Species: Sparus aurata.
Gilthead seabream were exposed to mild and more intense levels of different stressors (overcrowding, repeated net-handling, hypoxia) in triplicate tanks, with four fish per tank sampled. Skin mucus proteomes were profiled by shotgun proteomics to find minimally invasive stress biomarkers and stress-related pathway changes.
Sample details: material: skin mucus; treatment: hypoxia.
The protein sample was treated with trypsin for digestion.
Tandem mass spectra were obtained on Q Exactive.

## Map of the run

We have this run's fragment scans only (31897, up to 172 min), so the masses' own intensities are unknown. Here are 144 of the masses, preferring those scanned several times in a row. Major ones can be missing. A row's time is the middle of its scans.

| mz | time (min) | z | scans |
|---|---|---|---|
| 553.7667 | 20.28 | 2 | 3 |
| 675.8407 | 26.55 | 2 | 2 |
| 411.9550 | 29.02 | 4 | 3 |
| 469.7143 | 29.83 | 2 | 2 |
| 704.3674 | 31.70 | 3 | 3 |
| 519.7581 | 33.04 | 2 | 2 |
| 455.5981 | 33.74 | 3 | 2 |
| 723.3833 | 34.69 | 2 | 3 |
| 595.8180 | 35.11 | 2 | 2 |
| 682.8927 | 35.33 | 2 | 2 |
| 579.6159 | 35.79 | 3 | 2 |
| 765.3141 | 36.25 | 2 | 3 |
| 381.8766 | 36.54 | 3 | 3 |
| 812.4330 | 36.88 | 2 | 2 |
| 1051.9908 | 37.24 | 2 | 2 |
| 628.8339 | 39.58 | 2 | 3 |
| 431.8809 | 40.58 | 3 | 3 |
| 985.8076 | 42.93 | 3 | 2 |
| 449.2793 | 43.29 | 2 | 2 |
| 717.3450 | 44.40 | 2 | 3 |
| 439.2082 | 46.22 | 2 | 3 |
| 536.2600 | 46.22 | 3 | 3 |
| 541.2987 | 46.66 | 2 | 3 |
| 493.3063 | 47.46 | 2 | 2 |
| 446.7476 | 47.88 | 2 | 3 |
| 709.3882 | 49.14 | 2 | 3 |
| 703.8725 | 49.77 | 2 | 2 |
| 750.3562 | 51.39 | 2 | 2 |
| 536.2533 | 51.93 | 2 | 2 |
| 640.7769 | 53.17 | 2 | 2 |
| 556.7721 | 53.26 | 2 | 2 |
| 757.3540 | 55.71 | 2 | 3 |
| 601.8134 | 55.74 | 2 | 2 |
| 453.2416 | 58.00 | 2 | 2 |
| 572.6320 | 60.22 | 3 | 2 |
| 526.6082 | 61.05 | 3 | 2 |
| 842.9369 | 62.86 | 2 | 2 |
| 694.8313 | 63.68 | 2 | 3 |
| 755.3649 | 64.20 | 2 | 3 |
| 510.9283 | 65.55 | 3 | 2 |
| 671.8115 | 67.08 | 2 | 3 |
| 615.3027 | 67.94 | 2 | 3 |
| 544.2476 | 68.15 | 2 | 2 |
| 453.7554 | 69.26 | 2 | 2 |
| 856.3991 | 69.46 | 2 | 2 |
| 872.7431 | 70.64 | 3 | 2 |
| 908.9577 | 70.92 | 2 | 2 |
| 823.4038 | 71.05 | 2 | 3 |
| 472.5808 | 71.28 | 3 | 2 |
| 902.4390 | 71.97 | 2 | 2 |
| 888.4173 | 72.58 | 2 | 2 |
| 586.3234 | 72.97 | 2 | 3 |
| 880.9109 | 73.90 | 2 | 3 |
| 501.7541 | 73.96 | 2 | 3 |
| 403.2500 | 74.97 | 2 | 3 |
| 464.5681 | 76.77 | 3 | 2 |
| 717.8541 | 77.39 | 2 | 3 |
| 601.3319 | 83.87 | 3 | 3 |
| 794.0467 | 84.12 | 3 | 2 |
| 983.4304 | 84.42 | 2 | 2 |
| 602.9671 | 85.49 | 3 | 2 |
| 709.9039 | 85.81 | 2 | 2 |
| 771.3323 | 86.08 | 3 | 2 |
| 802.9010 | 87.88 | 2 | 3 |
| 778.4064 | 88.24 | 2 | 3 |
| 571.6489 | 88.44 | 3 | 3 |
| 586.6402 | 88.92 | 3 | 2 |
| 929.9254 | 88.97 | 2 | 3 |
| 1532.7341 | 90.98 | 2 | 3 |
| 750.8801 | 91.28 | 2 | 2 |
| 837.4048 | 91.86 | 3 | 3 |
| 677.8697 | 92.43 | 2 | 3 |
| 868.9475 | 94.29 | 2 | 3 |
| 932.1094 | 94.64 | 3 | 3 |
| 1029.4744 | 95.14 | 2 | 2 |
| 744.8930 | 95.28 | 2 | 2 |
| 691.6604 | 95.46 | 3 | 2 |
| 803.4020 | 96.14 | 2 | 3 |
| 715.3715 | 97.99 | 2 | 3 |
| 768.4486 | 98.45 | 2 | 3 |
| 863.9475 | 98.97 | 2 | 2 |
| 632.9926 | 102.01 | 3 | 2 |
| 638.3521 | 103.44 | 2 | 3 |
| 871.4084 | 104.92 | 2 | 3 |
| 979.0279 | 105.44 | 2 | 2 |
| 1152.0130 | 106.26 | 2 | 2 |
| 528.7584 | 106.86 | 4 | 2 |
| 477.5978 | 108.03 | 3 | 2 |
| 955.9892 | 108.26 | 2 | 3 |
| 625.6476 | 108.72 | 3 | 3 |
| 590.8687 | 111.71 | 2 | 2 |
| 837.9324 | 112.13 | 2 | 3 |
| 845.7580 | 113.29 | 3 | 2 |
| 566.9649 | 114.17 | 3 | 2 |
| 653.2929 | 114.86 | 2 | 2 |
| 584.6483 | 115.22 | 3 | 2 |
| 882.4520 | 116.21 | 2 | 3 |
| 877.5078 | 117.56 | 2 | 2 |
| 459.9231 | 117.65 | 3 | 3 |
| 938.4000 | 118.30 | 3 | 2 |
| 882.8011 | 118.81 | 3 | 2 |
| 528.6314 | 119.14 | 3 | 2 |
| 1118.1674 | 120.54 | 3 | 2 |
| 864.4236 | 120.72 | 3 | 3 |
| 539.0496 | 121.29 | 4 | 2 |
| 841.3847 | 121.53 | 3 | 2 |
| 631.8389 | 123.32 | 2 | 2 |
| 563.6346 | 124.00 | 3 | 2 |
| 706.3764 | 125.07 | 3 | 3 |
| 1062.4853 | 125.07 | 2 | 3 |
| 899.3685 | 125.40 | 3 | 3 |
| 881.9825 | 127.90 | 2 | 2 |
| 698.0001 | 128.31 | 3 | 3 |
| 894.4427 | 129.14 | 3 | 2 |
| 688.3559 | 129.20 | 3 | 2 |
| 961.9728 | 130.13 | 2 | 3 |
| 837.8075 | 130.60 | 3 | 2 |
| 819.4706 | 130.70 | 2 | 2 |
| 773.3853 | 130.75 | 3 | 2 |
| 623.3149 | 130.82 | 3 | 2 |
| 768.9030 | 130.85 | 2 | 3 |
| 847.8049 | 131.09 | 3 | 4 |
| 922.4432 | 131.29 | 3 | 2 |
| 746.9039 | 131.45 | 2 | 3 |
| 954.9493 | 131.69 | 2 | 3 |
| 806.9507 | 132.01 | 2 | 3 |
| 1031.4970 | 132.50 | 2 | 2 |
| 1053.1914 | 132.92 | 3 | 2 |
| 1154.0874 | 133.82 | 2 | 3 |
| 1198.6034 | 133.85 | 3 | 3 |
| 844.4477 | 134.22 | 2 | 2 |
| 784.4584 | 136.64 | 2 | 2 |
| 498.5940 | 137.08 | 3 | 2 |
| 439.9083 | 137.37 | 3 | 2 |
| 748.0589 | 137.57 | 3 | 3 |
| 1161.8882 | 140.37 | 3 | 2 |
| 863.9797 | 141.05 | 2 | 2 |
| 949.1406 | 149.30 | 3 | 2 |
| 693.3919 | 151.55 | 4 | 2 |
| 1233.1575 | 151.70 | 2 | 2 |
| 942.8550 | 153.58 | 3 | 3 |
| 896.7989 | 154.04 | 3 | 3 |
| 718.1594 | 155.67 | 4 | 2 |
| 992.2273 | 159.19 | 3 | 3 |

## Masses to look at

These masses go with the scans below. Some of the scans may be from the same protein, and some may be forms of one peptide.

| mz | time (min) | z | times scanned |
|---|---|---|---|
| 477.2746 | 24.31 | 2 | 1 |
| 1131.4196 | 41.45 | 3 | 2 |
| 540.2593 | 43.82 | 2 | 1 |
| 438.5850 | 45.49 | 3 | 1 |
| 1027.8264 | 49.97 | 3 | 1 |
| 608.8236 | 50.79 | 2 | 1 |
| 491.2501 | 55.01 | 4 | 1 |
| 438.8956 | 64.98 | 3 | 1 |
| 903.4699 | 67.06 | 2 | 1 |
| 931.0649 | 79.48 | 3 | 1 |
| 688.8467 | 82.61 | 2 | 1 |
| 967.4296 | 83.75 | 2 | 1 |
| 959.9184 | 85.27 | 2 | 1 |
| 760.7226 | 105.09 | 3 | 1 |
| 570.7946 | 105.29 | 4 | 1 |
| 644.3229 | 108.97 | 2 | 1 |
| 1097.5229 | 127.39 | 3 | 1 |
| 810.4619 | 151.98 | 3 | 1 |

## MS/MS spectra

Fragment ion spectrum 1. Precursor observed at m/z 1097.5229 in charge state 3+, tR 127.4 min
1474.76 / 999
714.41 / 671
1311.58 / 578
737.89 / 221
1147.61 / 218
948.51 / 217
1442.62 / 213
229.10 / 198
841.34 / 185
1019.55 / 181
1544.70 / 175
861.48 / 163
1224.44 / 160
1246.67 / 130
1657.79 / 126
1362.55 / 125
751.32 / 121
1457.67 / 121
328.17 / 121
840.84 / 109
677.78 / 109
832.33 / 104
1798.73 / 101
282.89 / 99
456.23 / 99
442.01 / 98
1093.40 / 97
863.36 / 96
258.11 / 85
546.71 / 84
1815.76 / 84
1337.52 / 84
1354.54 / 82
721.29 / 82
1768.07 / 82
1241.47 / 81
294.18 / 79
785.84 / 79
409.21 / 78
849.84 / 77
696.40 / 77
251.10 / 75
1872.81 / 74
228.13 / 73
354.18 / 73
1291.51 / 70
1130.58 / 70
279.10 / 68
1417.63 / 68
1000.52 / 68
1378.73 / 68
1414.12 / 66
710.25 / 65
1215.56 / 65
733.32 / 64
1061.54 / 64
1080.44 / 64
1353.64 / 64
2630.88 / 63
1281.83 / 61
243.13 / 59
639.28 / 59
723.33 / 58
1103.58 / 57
First choice: QESNHMGPDGGMLSSSTVPMVQASFPQGALTK at M+1
Confidence in the match: fairly high
Peaks accounted for: {"internal VQ": 228.13, "internal PM": 229.10, "b2": 258.11, "internal VPM": 328.17, "internal PQGA": 354.18, "internal PMVQ": 456.23, "b11-H2O^2": 546.71, "b13^2": 677.78, "y7-H2O": 696.40, "b6-NH3": 710.25, "y7": 714.41, "b14^2": 721.29, "y14^2": 737.89, "b17-H2O^2": 849.84, "y8": 861.48, "y9": 948.51, "y10": 1019.55, "b11-NH3": 1093.40, "y11-NH3": 1130.58, "y11": 1147.61, "b12-NH3": 1224.44, "b12": 1241.47, "y12": 1246.67, "b13-NH3": 1337.52, "b13": 1354.54, "y14": 1474.76, "b18-NH3": 1798.73, "b18": 1815.76}

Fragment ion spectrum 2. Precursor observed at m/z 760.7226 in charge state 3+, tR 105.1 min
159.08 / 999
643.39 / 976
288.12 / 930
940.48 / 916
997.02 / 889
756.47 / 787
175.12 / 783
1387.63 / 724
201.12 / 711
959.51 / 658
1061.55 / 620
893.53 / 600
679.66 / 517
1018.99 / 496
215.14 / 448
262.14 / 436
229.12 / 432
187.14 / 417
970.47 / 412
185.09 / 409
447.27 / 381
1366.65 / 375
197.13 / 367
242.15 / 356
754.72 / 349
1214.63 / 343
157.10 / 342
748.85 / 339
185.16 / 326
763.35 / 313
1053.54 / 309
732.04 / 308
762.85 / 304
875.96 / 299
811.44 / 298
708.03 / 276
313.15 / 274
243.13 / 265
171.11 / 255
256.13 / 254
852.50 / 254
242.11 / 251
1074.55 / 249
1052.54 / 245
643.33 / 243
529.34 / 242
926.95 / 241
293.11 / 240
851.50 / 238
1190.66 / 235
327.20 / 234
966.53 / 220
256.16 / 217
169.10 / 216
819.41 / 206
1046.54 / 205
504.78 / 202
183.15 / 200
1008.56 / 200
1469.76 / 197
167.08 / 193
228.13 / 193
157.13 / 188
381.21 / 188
First choice: SAELEELRNTEDHLNLLQR
Confidence in the match: high
Peaks accounted for: {"b2": 159.08, "y1": 175.12, "internal EL-CO": 215.14, "internal LN": 228.13, "internal LQ": 242.15, "internal EL": 243.13, "b3": 288.12, "y7^2": 447.27, "y8^2": 504.78, "y4": 529.34, "y5": 643.39, "y17^3": 708.03, "parent-H2O^3": 754.72, "y6": 756.47, "b13^2": 762.85, "b13^2 isotope": 763.35, "y13^2": 811.44, "y14^2": 875.96, "y7": 893.53, "y15^2": 940.48, "y16^2": 997.02, "y8": 1008.56, "y17-H2O^2": 1052.54, "y17^2": 1061.55, "b12": 1387.63}

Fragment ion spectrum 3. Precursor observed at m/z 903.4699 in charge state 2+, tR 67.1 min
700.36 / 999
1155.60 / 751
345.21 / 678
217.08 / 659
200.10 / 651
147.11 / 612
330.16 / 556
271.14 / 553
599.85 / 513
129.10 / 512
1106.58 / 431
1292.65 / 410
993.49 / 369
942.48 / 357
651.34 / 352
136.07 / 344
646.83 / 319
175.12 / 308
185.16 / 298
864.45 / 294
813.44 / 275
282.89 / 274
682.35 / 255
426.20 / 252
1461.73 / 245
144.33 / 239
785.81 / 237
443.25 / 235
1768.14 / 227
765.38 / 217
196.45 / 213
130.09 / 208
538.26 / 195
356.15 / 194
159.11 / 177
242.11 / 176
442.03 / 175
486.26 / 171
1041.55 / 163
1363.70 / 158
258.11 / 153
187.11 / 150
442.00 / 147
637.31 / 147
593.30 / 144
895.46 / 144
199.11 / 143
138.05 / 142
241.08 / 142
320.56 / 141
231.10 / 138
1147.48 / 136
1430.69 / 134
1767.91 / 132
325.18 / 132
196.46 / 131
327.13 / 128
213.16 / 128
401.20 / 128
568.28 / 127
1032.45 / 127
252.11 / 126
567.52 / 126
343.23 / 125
First choice: SELLAHNVELPSGNPTK
Confidence in the match: high
Peaks accounted for: {"y1-H2O": 129.10, "y1-NH3": 130.09, "y1": 147.11, "internal PT": 199.11, "b2": 217.08, "internal PSG": 242.11, "internal HN": 252.11, "b3": 330.16, "y3": 345.21, "internal PSGN": 356.15, "b4": 443.25, "y12^2": 646.83, "b6": 651.34, "y13^2": 682.35, "y7": 700.36, "b7": 765.38, "y8": 813.44, "b8": 864.45, "y9": 942.48, "b9": 993.49, "y10": 1041.55, "b10": 1106.58, "y11": 1155.60, "y12": 1292.65, "y13": 1363.70, "b14": 1461.73}

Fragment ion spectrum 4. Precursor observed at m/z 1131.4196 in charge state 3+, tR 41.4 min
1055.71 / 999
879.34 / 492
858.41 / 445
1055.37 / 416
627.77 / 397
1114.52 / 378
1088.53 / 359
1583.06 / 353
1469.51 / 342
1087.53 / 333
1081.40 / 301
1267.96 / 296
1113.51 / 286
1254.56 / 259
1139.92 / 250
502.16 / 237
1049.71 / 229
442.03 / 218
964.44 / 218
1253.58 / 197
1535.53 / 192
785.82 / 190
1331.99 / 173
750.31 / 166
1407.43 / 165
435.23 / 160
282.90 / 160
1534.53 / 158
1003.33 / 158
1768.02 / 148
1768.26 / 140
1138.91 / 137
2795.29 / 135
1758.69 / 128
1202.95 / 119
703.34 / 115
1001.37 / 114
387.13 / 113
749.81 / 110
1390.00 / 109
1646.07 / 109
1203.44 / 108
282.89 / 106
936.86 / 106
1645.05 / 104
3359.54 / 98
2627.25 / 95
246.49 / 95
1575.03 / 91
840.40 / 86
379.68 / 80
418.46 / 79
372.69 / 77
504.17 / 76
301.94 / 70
First choice: LNPEC(+57.02)DEEQ(+0.98)DC(+57.02)EDGSDEDGC(+57.02)QC(+57.02)GTRPYR
Confidence in the match: low
Also possible: LNPEC(+57.02)DEEQDC(+57.02)EDGSDEDGC(+57.02)QC(+57.02)GTRPYR at M+1 - very low; LN(+0.98)PEC(+57.02)DEEQDC(+57.02)EDGSDEDGC(+57.02)QC(+57.02)GTRPYR - very low
Peaks accounted for (best match): {"internal PEC(+57.02)": 387.13, "y3": 435.23, "internal PEC(+57.02)D": 502.16, "y10^2": 627.77, "y12^2": 749.81, "y12^2 isotope": 750.31, "y15^2": 879.34, "y16^2": 936.86, "y17^2": 1001.37, "y18^2": 1081.40, "y19^2": 1138.91, "y20^2": 1203.44, "y10": 1254.56, "y21^2": 1267.96, "y23^2": 1390.00, "y25^2": 1534.53, "y26^2": 1583.06}

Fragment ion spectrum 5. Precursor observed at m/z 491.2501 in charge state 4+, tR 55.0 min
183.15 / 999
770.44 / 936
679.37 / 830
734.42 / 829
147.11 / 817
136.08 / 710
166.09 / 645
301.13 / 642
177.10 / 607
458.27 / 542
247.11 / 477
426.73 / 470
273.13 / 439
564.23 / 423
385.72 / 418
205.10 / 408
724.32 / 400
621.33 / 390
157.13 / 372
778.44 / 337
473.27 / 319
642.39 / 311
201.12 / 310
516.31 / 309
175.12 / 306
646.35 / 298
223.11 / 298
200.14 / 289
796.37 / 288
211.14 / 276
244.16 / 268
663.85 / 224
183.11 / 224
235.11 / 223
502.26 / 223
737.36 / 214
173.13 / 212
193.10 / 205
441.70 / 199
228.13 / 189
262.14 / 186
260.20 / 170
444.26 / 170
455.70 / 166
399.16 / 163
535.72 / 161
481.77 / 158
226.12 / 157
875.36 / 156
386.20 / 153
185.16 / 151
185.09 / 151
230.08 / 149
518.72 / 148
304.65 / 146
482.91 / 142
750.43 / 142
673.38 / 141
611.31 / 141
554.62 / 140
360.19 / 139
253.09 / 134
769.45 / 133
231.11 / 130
First choice: HYPTHDNIREPLVQDK
Confidence in the match: fairly high
Peaks accounted for: {"immonium Y": 136.08, "y1": 147.11, "y2": 262.14, "a2": 273.13, "b2": 301.13, "y14^3": 554.62, "y11^2": 663.85, "b12^2": 737.36}

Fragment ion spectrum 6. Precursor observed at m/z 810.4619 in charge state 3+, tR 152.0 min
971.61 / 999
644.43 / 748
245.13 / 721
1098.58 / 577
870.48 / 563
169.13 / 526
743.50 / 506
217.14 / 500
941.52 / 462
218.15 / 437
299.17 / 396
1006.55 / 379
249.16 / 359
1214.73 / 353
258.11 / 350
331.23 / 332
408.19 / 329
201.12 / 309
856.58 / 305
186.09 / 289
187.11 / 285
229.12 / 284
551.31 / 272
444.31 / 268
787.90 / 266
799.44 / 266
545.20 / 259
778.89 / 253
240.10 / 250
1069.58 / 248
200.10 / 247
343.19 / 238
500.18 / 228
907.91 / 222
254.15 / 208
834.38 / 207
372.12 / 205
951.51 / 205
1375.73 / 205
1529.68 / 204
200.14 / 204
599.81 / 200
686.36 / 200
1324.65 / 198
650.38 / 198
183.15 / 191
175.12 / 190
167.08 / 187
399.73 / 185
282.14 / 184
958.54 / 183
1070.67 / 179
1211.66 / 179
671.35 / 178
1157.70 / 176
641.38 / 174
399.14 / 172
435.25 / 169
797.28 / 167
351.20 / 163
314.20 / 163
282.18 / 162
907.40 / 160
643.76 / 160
First choice: QGIGPIHLAAQEGSVDLVSLLLAK
Confidence in the match: high
Peaks accounted for: {"b2": 186.09, "internal SV": 187.11, "internal AQ": 200.10, "y2-H2O": 200.14, "y2-NH3": 201.12, "y2": 218.15, "internal DL": 229.12, "internal QE-H2O": 240.10, "internal QE": 258.11, "b3-NH3": 282.14, "b3": 299.17, "y3-NH3": 314.20, "y3": 331.23, "b7-H2O^2": 343.19, "b8-H2O^2": 399.73, "b9-H2O^2": 435.25, "y4": 444.31, "b12-NH3^2": 599.81, "y6": 644.43, "b14-H2O^2": 671.35, "b7-NH3": 686.36, "y7": 743.50, "b8-NH3": 799.44, "y8": 856.58, "b9-NH3": 870.48, "b10-NH3": 941.52, "b10": 958.54, "y9": 971.61, "b11-NH3": 1069.58, "y10": 1070.67, "y11": 1157.70, "y12": 1214.73}

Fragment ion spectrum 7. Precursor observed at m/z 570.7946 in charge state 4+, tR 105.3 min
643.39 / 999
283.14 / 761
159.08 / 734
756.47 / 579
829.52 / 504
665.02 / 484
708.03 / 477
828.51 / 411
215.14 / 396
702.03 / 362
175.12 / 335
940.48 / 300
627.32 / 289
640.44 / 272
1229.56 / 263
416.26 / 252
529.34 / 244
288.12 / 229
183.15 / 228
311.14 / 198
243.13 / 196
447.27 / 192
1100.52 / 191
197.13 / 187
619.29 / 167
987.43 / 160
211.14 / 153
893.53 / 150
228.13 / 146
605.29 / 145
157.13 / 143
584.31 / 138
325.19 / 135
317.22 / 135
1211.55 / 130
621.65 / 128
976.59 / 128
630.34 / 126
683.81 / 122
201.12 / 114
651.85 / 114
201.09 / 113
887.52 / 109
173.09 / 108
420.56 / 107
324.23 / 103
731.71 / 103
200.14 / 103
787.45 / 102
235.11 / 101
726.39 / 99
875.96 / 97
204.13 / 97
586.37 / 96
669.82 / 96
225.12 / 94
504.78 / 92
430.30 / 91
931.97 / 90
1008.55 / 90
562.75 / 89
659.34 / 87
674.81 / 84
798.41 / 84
Same neutral mass as scan 2, at another charge and at about the same time. Recurring here: that scan's y6, y7, y7^2, y8, y8^2, y14^2, y15^2 and y17^3.
First choice: SAELEELRNTEDHLNLLQR
Confidence in the match: high
Peaks accounted for: {"b2": 159.08, "internal AE-CO": 173.09, "y1": 175.12, "internal LN-CO": 200.14, "internal AE": 201.09, "internal EL-CO": 215.14, "internal EL-H2O": 225.12, "internal LN": 228.13, "internal EL": 243.13, "b3": 288.12, "y3": 416.26, "y7^2": 447.27, "y8^2": 504.78, "y4": 529.34, "y14^3": 584.31, "y15^3": 627.32, "y5": 643.39, "y16^3": 665.02, "y17^3": 708.03, "y18^3": 731.71, "y6": 756.47, "y14^2": 875.96, "y7": 893.53, "y15-NH3^2": 931.97, "y15^2": 940.48, "y8": 1008.55}

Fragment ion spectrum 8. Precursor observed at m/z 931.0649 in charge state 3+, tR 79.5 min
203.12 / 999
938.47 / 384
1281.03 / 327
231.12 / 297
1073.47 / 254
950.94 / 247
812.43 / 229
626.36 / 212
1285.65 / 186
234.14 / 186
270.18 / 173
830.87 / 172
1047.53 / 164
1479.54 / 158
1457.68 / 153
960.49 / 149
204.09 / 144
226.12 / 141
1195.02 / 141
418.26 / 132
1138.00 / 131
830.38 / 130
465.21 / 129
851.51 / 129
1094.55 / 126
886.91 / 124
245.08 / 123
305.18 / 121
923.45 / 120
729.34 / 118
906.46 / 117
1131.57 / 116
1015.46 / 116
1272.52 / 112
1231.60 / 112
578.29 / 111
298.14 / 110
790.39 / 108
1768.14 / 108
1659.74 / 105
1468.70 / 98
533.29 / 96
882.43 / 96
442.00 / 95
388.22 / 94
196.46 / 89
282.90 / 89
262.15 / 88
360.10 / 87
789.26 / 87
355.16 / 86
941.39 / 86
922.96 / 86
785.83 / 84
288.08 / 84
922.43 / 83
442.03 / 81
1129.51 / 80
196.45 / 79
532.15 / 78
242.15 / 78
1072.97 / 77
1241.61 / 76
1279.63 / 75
First choice: MVGDDEDEGALSDSEGHSGLAADDLASK
Confidence in the match: high
Peaks accounted for: {"a2": 203.12, "b2": 231.12, "y2": 234.14, "internal GAL": 242.15, "internal DE": 245.08, "internal GDD": 288.08, "y3": 305.18, "internal DDE": 360.10, "y4": 418.26, "y5": 533.29, "y15^2": 729.34, "y8": 790.39, "y17^2": 830.38, "y17^2 isotope": 830.87, "y18^2": 886.91, "y19^2": 922.43, "y20^2": 950.94, "y10": 960.49, "y21^2": 1015.46, "y11": 1047.53, "y22^2": 1072.97, "y24^2": 1195.02, "y13": 1241.61, "y26-NH3^2": 1272.52, "y26^2": 1281.03, "y15": 1457.68, "y17": 1659.74}

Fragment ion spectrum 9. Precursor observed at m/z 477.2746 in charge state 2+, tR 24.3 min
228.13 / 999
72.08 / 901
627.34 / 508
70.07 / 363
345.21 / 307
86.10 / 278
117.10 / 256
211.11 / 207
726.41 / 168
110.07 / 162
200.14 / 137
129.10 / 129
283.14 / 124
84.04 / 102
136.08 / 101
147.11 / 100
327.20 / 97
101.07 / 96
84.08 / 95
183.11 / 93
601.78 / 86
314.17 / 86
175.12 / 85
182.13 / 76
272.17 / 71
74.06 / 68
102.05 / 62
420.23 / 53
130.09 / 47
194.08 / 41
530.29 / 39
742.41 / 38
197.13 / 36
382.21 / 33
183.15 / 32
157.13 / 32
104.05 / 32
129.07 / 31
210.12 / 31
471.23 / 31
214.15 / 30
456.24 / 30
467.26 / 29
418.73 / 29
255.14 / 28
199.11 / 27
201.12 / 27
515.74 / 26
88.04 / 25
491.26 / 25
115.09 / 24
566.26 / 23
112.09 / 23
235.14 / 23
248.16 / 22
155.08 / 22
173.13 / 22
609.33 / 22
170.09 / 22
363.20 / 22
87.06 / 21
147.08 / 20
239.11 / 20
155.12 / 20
First choice: VQVPGQPTK
Confidence in the match: high
Peaks accounted for: {"immonium P": 70.07, "immonium V": 72.08, "immonium T": 74.06, "immonium Q-NH3": 84.04, "immonium K-NH3": 84.08, "immonium Q": 101.07, "y1-H2O": 129.10, "y1-NH3": 130.09, "y1": 147.11, "internal PG": 155.08, "internal VP": 197.13, "internal PT": 199.11, "a2": 200.14, "b2-H2O": 210.12, "b2-NH3": 211.11, "b2": 228.13, "y2": 248.16, "internal PGQ": 283.14, "y6^2": 314.17, "b3": 327.20, "y3": 345.21, "internal QVPG": 382.21, "y8-H2O^2": 418.73, "y4-NH3": 456.24, "y5": 530.29, "b6": 609.33, "y6": 627.34, "y7": 726.41}

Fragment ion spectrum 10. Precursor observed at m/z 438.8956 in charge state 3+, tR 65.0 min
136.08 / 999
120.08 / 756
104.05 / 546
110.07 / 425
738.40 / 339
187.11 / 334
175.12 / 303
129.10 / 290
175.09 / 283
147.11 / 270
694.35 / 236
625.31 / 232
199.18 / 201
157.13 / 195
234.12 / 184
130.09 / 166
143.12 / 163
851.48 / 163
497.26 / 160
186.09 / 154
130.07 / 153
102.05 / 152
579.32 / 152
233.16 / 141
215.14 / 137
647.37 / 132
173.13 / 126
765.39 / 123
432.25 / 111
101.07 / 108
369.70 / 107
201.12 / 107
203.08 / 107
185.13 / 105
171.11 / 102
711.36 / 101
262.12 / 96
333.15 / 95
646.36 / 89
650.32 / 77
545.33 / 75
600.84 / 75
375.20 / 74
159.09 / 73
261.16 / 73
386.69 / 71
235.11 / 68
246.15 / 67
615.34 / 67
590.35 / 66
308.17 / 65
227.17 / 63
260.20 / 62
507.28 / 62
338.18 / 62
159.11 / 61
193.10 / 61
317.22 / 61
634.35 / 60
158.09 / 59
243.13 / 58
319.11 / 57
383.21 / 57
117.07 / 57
First choice: MANFLLQNHAR
Confidence in the match: high
Peaks accounted for: {"immonium Q": 101.07, "immonium M": 104.05, "immonium H": 110.07, "immonium F": 120.08, "y1-NH3": 158.09, "a2": 175.09, "y1": 175.12, "b2": 203.08, "y2": 246.15, "internal ANF": 333.15, "y6^2": 369.70, "internal NFL": 375.20, "y3": 383.21, "y4": 497.26, "y5": 625.31, "y6": 738.40, "y7": 851.48}

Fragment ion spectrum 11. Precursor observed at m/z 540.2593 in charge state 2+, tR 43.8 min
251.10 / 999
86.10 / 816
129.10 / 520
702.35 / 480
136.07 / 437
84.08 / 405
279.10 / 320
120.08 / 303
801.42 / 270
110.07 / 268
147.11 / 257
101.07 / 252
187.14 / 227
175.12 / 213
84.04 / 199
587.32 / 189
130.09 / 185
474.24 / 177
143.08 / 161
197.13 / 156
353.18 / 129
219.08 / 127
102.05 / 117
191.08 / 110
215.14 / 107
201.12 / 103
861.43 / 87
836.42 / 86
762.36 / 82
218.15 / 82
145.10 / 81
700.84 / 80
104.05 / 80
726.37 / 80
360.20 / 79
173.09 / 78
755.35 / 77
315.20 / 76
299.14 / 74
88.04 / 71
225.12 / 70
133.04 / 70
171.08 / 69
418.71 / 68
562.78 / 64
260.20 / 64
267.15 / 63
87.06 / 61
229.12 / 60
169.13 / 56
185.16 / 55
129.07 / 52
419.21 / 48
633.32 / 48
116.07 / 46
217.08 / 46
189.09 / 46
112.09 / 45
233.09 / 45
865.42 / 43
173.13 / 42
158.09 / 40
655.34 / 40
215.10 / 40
First choice: DYVDINGQR
Confidence in the match: high
Peaks accounted for: {"immonium Q-NH3": 84.04, "immonium L/I": 86.10, "immonium N": 87.06, "a1": 88.04, "immonium Q": 101.07, "immonium R-NH3": 112.09, "immonium Y": 136.07, "y1-NH3": 158.09, "y1": 175.12, "internal DI-CO": 201.12, "internal VD": 215.10, "internal DI": 229.12, "a2": 251.10, "b2": 279.10, "y3": 360.20, "y4": 474.24, "y5": 587.32, "y6": 702.35, "y7": 801.42}

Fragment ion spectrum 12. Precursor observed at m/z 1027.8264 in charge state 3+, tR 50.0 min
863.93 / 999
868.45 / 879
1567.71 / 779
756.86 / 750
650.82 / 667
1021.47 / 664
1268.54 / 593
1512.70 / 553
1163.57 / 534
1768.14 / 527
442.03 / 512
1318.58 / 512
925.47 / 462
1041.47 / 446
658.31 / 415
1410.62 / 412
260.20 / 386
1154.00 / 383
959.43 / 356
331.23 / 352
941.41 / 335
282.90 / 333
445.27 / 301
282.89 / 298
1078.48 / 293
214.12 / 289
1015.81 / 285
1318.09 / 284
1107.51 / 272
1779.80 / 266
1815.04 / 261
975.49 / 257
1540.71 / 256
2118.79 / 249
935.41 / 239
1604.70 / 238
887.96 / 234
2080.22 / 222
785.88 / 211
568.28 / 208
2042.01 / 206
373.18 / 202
First choice: SREPTSPIGPNSESQPDHSTSNTEVNAIK at M+2
Confidence in the match: fairly high
Peaks accounted for: {"internal VN": 214.12, "y2": 260.20, "y3": 331.23, "b3": 373.18, "y4": 445.27, "y12^2": 650.82, "b6": 658.31, "y14^2": 756.86, "b8": 868.45, "b9": 925.47, "y9": 975.49, "parent-NH3^3": 1021.47, "y11": 1163.57, "b24^2": 1268.54, "b25^2": 1318.09, "b25^2 isotope": 1318.58, "b27^2": 1410.62, "y14": 1512.70, "b15": 1567.71, "b17": 1779.80}

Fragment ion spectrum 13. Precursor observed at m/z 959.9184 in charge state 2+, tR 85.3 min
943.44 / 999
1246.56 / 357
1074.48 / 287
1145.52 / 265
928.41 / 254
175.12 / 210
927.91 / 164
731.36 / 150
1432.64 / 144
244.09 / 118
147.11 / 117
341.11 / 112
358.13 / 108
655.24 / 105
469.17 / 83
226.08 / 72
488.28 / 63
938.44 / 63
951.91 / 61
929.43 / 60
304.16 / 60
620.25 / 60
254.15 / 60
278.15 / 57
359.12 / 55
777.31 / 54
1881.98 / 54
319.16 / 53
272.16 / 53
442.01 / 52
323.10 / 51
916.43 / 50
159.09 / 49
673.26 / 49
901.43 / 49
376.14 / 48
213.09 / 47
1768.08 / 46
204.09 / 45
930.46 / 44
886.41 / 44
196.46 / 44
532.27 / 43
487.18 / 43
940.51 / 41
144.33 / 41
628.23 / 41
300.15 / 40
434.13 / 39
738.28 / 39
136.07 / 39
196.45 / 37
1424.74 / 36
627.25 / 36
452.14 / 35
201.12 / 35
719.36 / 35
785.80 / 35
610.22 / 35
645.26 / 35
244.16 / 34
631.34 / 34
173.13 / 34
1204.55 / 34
First choice: ENDQWTAMPDNEAIER
Confidence in the match: high
Peaks accounted for: {"immonium W": 159.09, "y1": 175.12, "internal PD": 213.09, "b2-H2O": 226.08, "b2": 244.09, "y2": 304.16, "b3-H2O": 341.11, "internal NDQ": 358.13, "b3": 359.12, "b4-H2O": 469.17, "b4": 487.18, "y4": 488.28, "a5": 645.26, "b5-H2O": 655.24, "b5": 673.26, "y6": 731.36, "y8": 943.44, "y9": 1074.48, "y10": 1145.52, "y11": 1246.56, "y12": 1432.64}

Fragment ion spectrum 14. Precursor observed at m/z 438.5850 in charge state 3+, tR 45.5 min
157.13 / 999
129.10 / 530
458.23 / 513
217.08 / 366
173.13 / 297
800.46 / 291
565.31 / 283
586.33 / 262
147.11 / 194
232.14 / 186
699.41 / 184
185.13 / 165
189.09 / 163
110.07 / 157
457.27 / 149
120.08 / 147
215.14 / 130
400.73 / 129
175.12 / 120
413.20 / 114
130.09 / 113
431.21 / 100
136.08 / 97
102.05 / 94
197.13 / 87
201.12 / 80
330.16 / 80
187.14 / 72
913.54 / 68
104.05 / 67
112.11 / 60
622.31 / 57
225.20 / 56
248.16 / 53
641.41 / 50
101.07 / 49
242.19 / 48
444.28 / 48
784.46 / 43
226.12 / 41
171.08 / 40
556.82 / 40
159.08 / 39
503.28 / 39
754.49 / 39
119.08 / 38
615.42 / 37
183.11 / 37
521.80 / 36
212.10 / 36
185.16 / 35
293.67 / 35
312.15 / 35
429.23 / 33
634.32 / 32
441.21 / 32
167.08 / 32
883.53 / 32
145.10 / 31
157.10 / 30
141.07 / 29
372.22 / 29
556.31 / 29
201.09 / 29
First choice: AISEITLKPEGR
Confidence in the match: high
Peaks accounted for: {"immonium E": 102.05, "a2": 157.13, "internal IS-CO": 173.13, "y1": 175.12, "internal IS-H2O": 183.11, "b2": 185.13, "internal IT-CO": 187.14, "internal SE-CO": 189.09, "internal IT-H2O": 197.13, "internal IS": 201.12, "internal IT": 215.14, "internal SE": 217.08, "y2": 232.14, "internal LK": 242.19, "y5^2": 293.67, "internal ISE-H2O": 312.15, "internal ISE": 330.16, "y7^2": 400.73, "internal SEIT": 431.21, "y4-NH3": 441.21, "y8^2": 457.27, "y4": 458.23, "y9^2": 521.80, "y10-H2O^2": 556.31, "y10^2": 565.31, "y5": 586.33, "y6": 699.41, "y7": 800.46, "y8": 913.54}

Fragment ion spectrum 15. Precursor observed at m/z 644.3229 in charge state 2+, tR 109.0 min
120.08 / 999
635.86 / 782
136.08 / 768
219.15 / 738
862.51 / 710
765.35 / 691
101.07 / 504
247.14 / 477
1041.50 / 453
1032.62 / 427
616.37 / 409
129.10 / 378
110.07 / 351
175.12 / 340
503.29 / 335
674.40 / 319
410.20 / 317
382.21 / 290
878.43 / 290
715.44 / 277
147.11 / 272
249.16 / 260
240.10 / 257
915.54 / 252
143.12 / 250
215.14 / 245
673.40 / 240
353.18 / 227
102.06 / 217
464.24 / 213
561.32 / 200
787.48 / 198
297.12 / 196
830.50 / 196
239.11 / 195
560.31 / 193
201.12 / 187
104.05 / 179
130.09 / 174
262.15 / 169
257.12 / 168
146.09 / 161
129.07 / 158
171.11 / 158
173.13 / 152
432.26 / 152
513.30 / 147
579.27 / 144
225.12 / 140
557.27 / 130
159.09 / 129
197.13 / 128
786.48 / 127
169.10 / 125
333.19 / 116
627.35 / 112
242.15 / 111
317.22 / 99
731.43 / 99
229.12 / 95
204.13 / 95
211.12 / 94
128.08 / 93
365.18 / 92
First choice: FVYIWDTTSR
Confidence in the match: high
Peaks accounted for: {"immonium F": 120.08, "immonium Y": 136.08, "immonium W": 159.09, "y1": 175.12, "a2": 219.15, "b2": 247.14, "y2": 262.15, "a3": 382.21, "b3": 410.20, "y4": 464.24, "y5": 579.27, "y6": 765.35, "y7": 878.43, "y8": 1041.50}
Further peaks fit a co-eluting peptide: QQGIFVIGIGTR [z=2] - b2 257.12, y3 333.19, y5 503.29, y6 616.37, y7 715.44, y8 862.51, y10 1032.62

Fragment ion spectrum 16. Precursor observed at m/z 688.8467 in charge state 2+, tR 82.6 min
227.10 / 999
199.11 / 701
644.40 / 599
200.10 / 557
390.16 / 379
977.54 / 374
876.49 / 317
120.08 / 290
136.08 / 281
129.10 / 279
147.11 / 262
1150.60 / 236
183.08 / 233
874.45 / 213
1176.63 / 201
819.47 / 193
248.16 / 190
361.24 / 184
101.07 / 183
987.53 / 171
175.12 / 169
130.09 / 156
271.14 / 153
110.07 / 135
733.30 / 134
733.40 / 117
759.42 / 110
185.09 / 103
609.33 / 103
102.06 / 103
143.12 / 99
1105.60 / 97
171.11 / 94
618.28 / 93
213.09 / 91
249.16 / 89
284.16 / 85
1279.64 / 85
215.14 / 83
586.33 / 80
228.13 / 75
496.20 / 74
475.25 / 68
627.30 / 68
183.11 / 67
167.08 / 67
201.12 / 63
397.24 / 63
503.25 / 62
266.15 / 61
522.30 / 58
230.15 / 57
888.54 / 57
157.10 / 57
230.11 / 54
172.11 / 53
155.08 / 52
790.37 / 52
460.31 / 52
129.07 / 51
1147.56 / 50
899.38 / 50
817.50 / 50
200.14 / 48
First choice: PEYLDDPSVLTK
Confidence in the match: fairly high
Peaks accounted for: {"immonium E": 102.06, "y1-H2O": 129.10, "y1-NH3": 130.09, "immonium Y": 136.08, "y1": 147.11, "internal PS-CO": 157.10, "internal PS-H2O": 167.08, "internal PS": 185.09, "a2": 199.11, "internal DP": 213.09, "internal LT": 215.14, "b2": 227.10, "y2-H2O": 230.15, "y2": 248.16, "internal PSV-H2O": 266.15, "internal PSV": 284.16, "y3": 361.24, "b3": 390.16, "internal PSVL": 397.24, "y4": 460.31, "a4": 475.25, "b4": 503.25, "b5": 618.28, "y6": 644.40, "b6": 733.30, "y7": 759.42, "y8": 874.45, "b8-H2O": 899.38, "y9": 987.53, "y10": 1150.60, "y11": 1279.64}

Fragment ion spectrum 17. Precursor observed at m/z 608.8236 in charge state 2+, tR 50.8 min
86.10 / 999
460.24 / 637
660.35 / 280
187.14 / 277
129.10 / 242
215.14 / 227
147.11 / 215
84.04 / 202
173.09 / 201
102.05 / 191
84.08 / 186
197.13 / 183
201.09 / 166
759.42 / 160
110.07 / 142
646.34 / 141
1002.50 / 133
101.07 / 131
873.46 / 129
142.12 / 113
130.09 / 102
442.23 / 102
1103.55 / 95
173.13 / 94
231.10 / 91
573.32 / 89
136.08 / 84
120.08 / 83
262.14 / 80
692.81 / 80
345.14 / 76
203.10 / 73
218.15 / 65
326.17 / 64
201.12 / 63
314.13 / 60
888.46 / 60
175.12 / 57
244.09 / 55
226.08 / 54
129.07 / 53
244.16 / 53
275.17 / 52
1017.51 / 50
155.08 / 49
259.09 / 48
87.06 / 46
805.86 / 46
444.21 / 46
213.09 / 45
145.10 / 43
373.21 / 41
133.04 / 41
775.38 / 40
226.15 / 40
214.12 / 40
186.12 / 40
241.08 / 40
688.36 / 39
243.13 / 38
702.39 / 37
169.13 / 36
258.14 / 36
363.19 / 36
First choice: ITENVSLPTDK
Confidence in the match: high
Peaks accounted for: {"immonium E-H2O": 84.04, "immonium K-NH3": 84.08, "immonium L/I": 86.10, "immonium N": 87.06, "immonium E": 102.05, "y1-H2O": 129.10, "y1-NH3": 130.09, "y1": 147.11, "internal SL-CO": 173.13, "internal NV-CO": 186.12, "a2": 187.14, "b2-H2O": 197.13, "internal SL": 201.12, "internal TE-CO": 203.10, "internal TE-H2O": 213.09, "internal NV": 214.12, "b2": 215.14, "internal EN-H2O": 226.08, "internal TE": 231.10, "internal EN": 244.09, "y2": 262.14, "internal PTD": 314.13, "b3-H2O": 326.17, "internal TEN": 345.14, "y3": 363.19, "y4-H2O": 442.23, "internal TENV": 444.21, "y4": 460.24, "y5": 573.32, "y6": 660.35, "y7": 759.42, "y8": 873.46, "y9": 1002.50, "y10": 1103.55}

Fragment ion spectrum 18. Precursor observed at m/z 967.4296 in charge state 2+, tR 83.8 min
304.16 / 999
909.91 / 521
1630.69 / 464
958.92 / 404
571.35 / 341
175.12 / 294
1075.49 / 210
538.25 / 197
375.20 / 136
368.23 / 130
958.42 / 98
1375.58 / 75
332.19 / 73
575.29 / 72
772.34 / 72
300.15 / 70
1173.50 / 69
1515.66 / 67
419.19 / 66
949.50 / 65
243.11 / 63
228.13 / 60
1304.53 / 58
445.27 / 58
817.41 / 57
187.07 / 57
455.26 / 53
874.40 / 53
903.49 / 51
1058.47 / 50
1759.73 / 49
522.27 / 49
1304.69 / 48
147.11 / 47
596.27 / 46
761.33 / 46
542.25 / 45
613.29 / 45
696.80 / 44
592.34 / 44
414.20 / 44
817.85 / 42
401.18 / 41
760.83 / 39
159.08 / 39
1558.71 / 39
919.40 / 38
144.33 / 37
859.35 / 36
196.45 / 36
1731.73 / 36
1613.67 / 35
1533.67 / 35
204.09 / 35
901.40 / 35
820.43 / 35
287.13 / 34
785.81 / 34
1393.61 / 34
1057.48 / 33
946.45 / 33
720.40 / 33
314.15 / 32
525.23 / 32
First choice: DALNQAMDEELERDER
Confidence in the match: high
Peaks accounted for: {"a2": 159.08, "y1": 175.12, "b2": 187.07, "internal LN": 228.13, "internal NQ": 243.11, "y2-NH3": 287.13, "b3": 300.15, "y2": 304.16, "internal NQA": 314.15, "y3-H2O": 401.18, "b4": 414.20, "y3": 419.19, "b5-NH3": 525.23, "y8^2": 538.25, "b5": 542.25, "y4": 575.29, "b6-NH3": 596.27, "b6": 613.29, "y11^2": 696.80, "y12^2": 760.83, "y12^2 isotope": 761.33, "y6": 817.41, "y13^2": 817.85, "b8": 859.35, "y14^2": 874.40, "y15-NH3^2": 901.40, "y15^2": 909.91, "y7": 946.45, "parent-H2O^2": 958.42, "parent-NH3^2": 958.92, "y8-H2O": 1057.48, "y8-NH3": 1058.47, "y8": 1075.49, "y9-NH3": 1173.50, "y10-NH3": 1304.53, "y11-NH3": 1375.58, "b13": 1515.66, "b14-NH3": 1613.67, "b14": 1630.69, "b15": 1759.73}

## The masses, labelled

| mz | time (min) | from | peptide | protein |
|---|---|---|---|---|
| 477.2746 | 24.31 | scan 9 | VQVPGQPTK | TBCB |
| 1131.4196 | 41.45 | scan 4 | LNPEC(+57.02)DEEQ(+0.98)DC(+57.02)EDGSDEDGC(+57.02)QC(+57.02)GTRPYR (only a guess) | ST14 transmembrane serine protease matriptase b (A0A671U7J8), if the peptide is right |
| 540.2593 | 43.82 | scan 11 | DYVDINGQR | ST14 transmembrane serine protease matriptase b (A0A671U7J8) |
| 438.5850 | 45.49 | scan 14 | AISEITLKPEGR | Beta/gamma crystallin 'Greek key' domain-containing protein (A0A671WJC7) |
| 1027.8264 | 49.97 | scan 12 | SREPTSPIGPNSESQPDHSTSNTEVNAIK at M+2 | Beta/gamma crystallin 'Greek key' domain-containing protein (A0A671WJC7) |
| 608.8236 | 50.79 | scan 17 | ITENVSLPTDK | Beta/gamma crystallin 'Greek key' domain-containing protein (A0A671WJC7) |
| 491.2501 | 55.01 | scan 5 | HYPTHDNIREPLVQDK | PKN2 |
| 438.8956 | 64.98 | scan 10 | MANFLLQNHAR | ANK3 |
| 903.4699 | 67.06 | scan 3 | SELLAHNVELPSGNPTK | tmpoa |
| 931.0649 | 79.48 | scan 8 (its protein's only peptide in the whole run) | MVGDDEDEGALSDSEGHSGLAADDLASK | ppp1r2 (rests on one peptide) |
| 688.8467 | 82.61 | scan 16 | PEYLDDPSVLTK | tmpoa |
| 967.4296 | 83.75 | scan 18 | DALNQAMDEELERDER | PDHB |
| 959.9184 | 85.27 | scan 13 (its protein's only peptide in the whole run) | ENDQWTAMPDNEAIER | si:ch73-252i11.1 (rests on one peptide) |
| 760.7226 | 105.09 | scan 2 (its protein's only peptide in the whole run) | SAELEELRNTEDHLNLLQR | E3 ubiquitin-protein ligase TRIM39-like (A0A671VTT3) (rests on one peptide) |
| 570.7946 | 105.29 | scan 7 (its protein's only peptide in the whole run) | SAELEELRNTEDHLNLLQR | E3 ubiquitin-protein ligase TRIM39-like (A0A671VTT3) (rests on one peptide) |
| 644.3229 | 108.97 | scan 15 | FVYIWDTTSR | SNRNP40 |
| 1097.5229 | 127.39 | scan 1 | QESNHMGPDGGMLSSSTVPMVQASFPQGALTK at M+1 | ANK3 |
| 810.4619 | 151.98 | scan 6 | QGIGPIHLAAQEGSVDLVSLLLAK | ANK3 |

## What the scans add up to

- Scans 1, 6 and 10: 3 peptides of Ankyrin 3 (ANK3, A0A671Z1N5). These scans cover residues 634-657, 716-726 and 1112-1143 of its 3935 residues.
- Scans 3 and 16: 2 peptides of Thymopoietin a (tmpoa, A0A671V601). These scans cover residues 2-13 and 18-34 of its 603 residues.
- Scans 12, 14 and 17: 3 peptides of Beta/gamma crystallin 'Greek key' domain-containing protein (A0A671WJC7). These scans cover residues 5-16, 92-120 and 137-147 of its 1578 residues.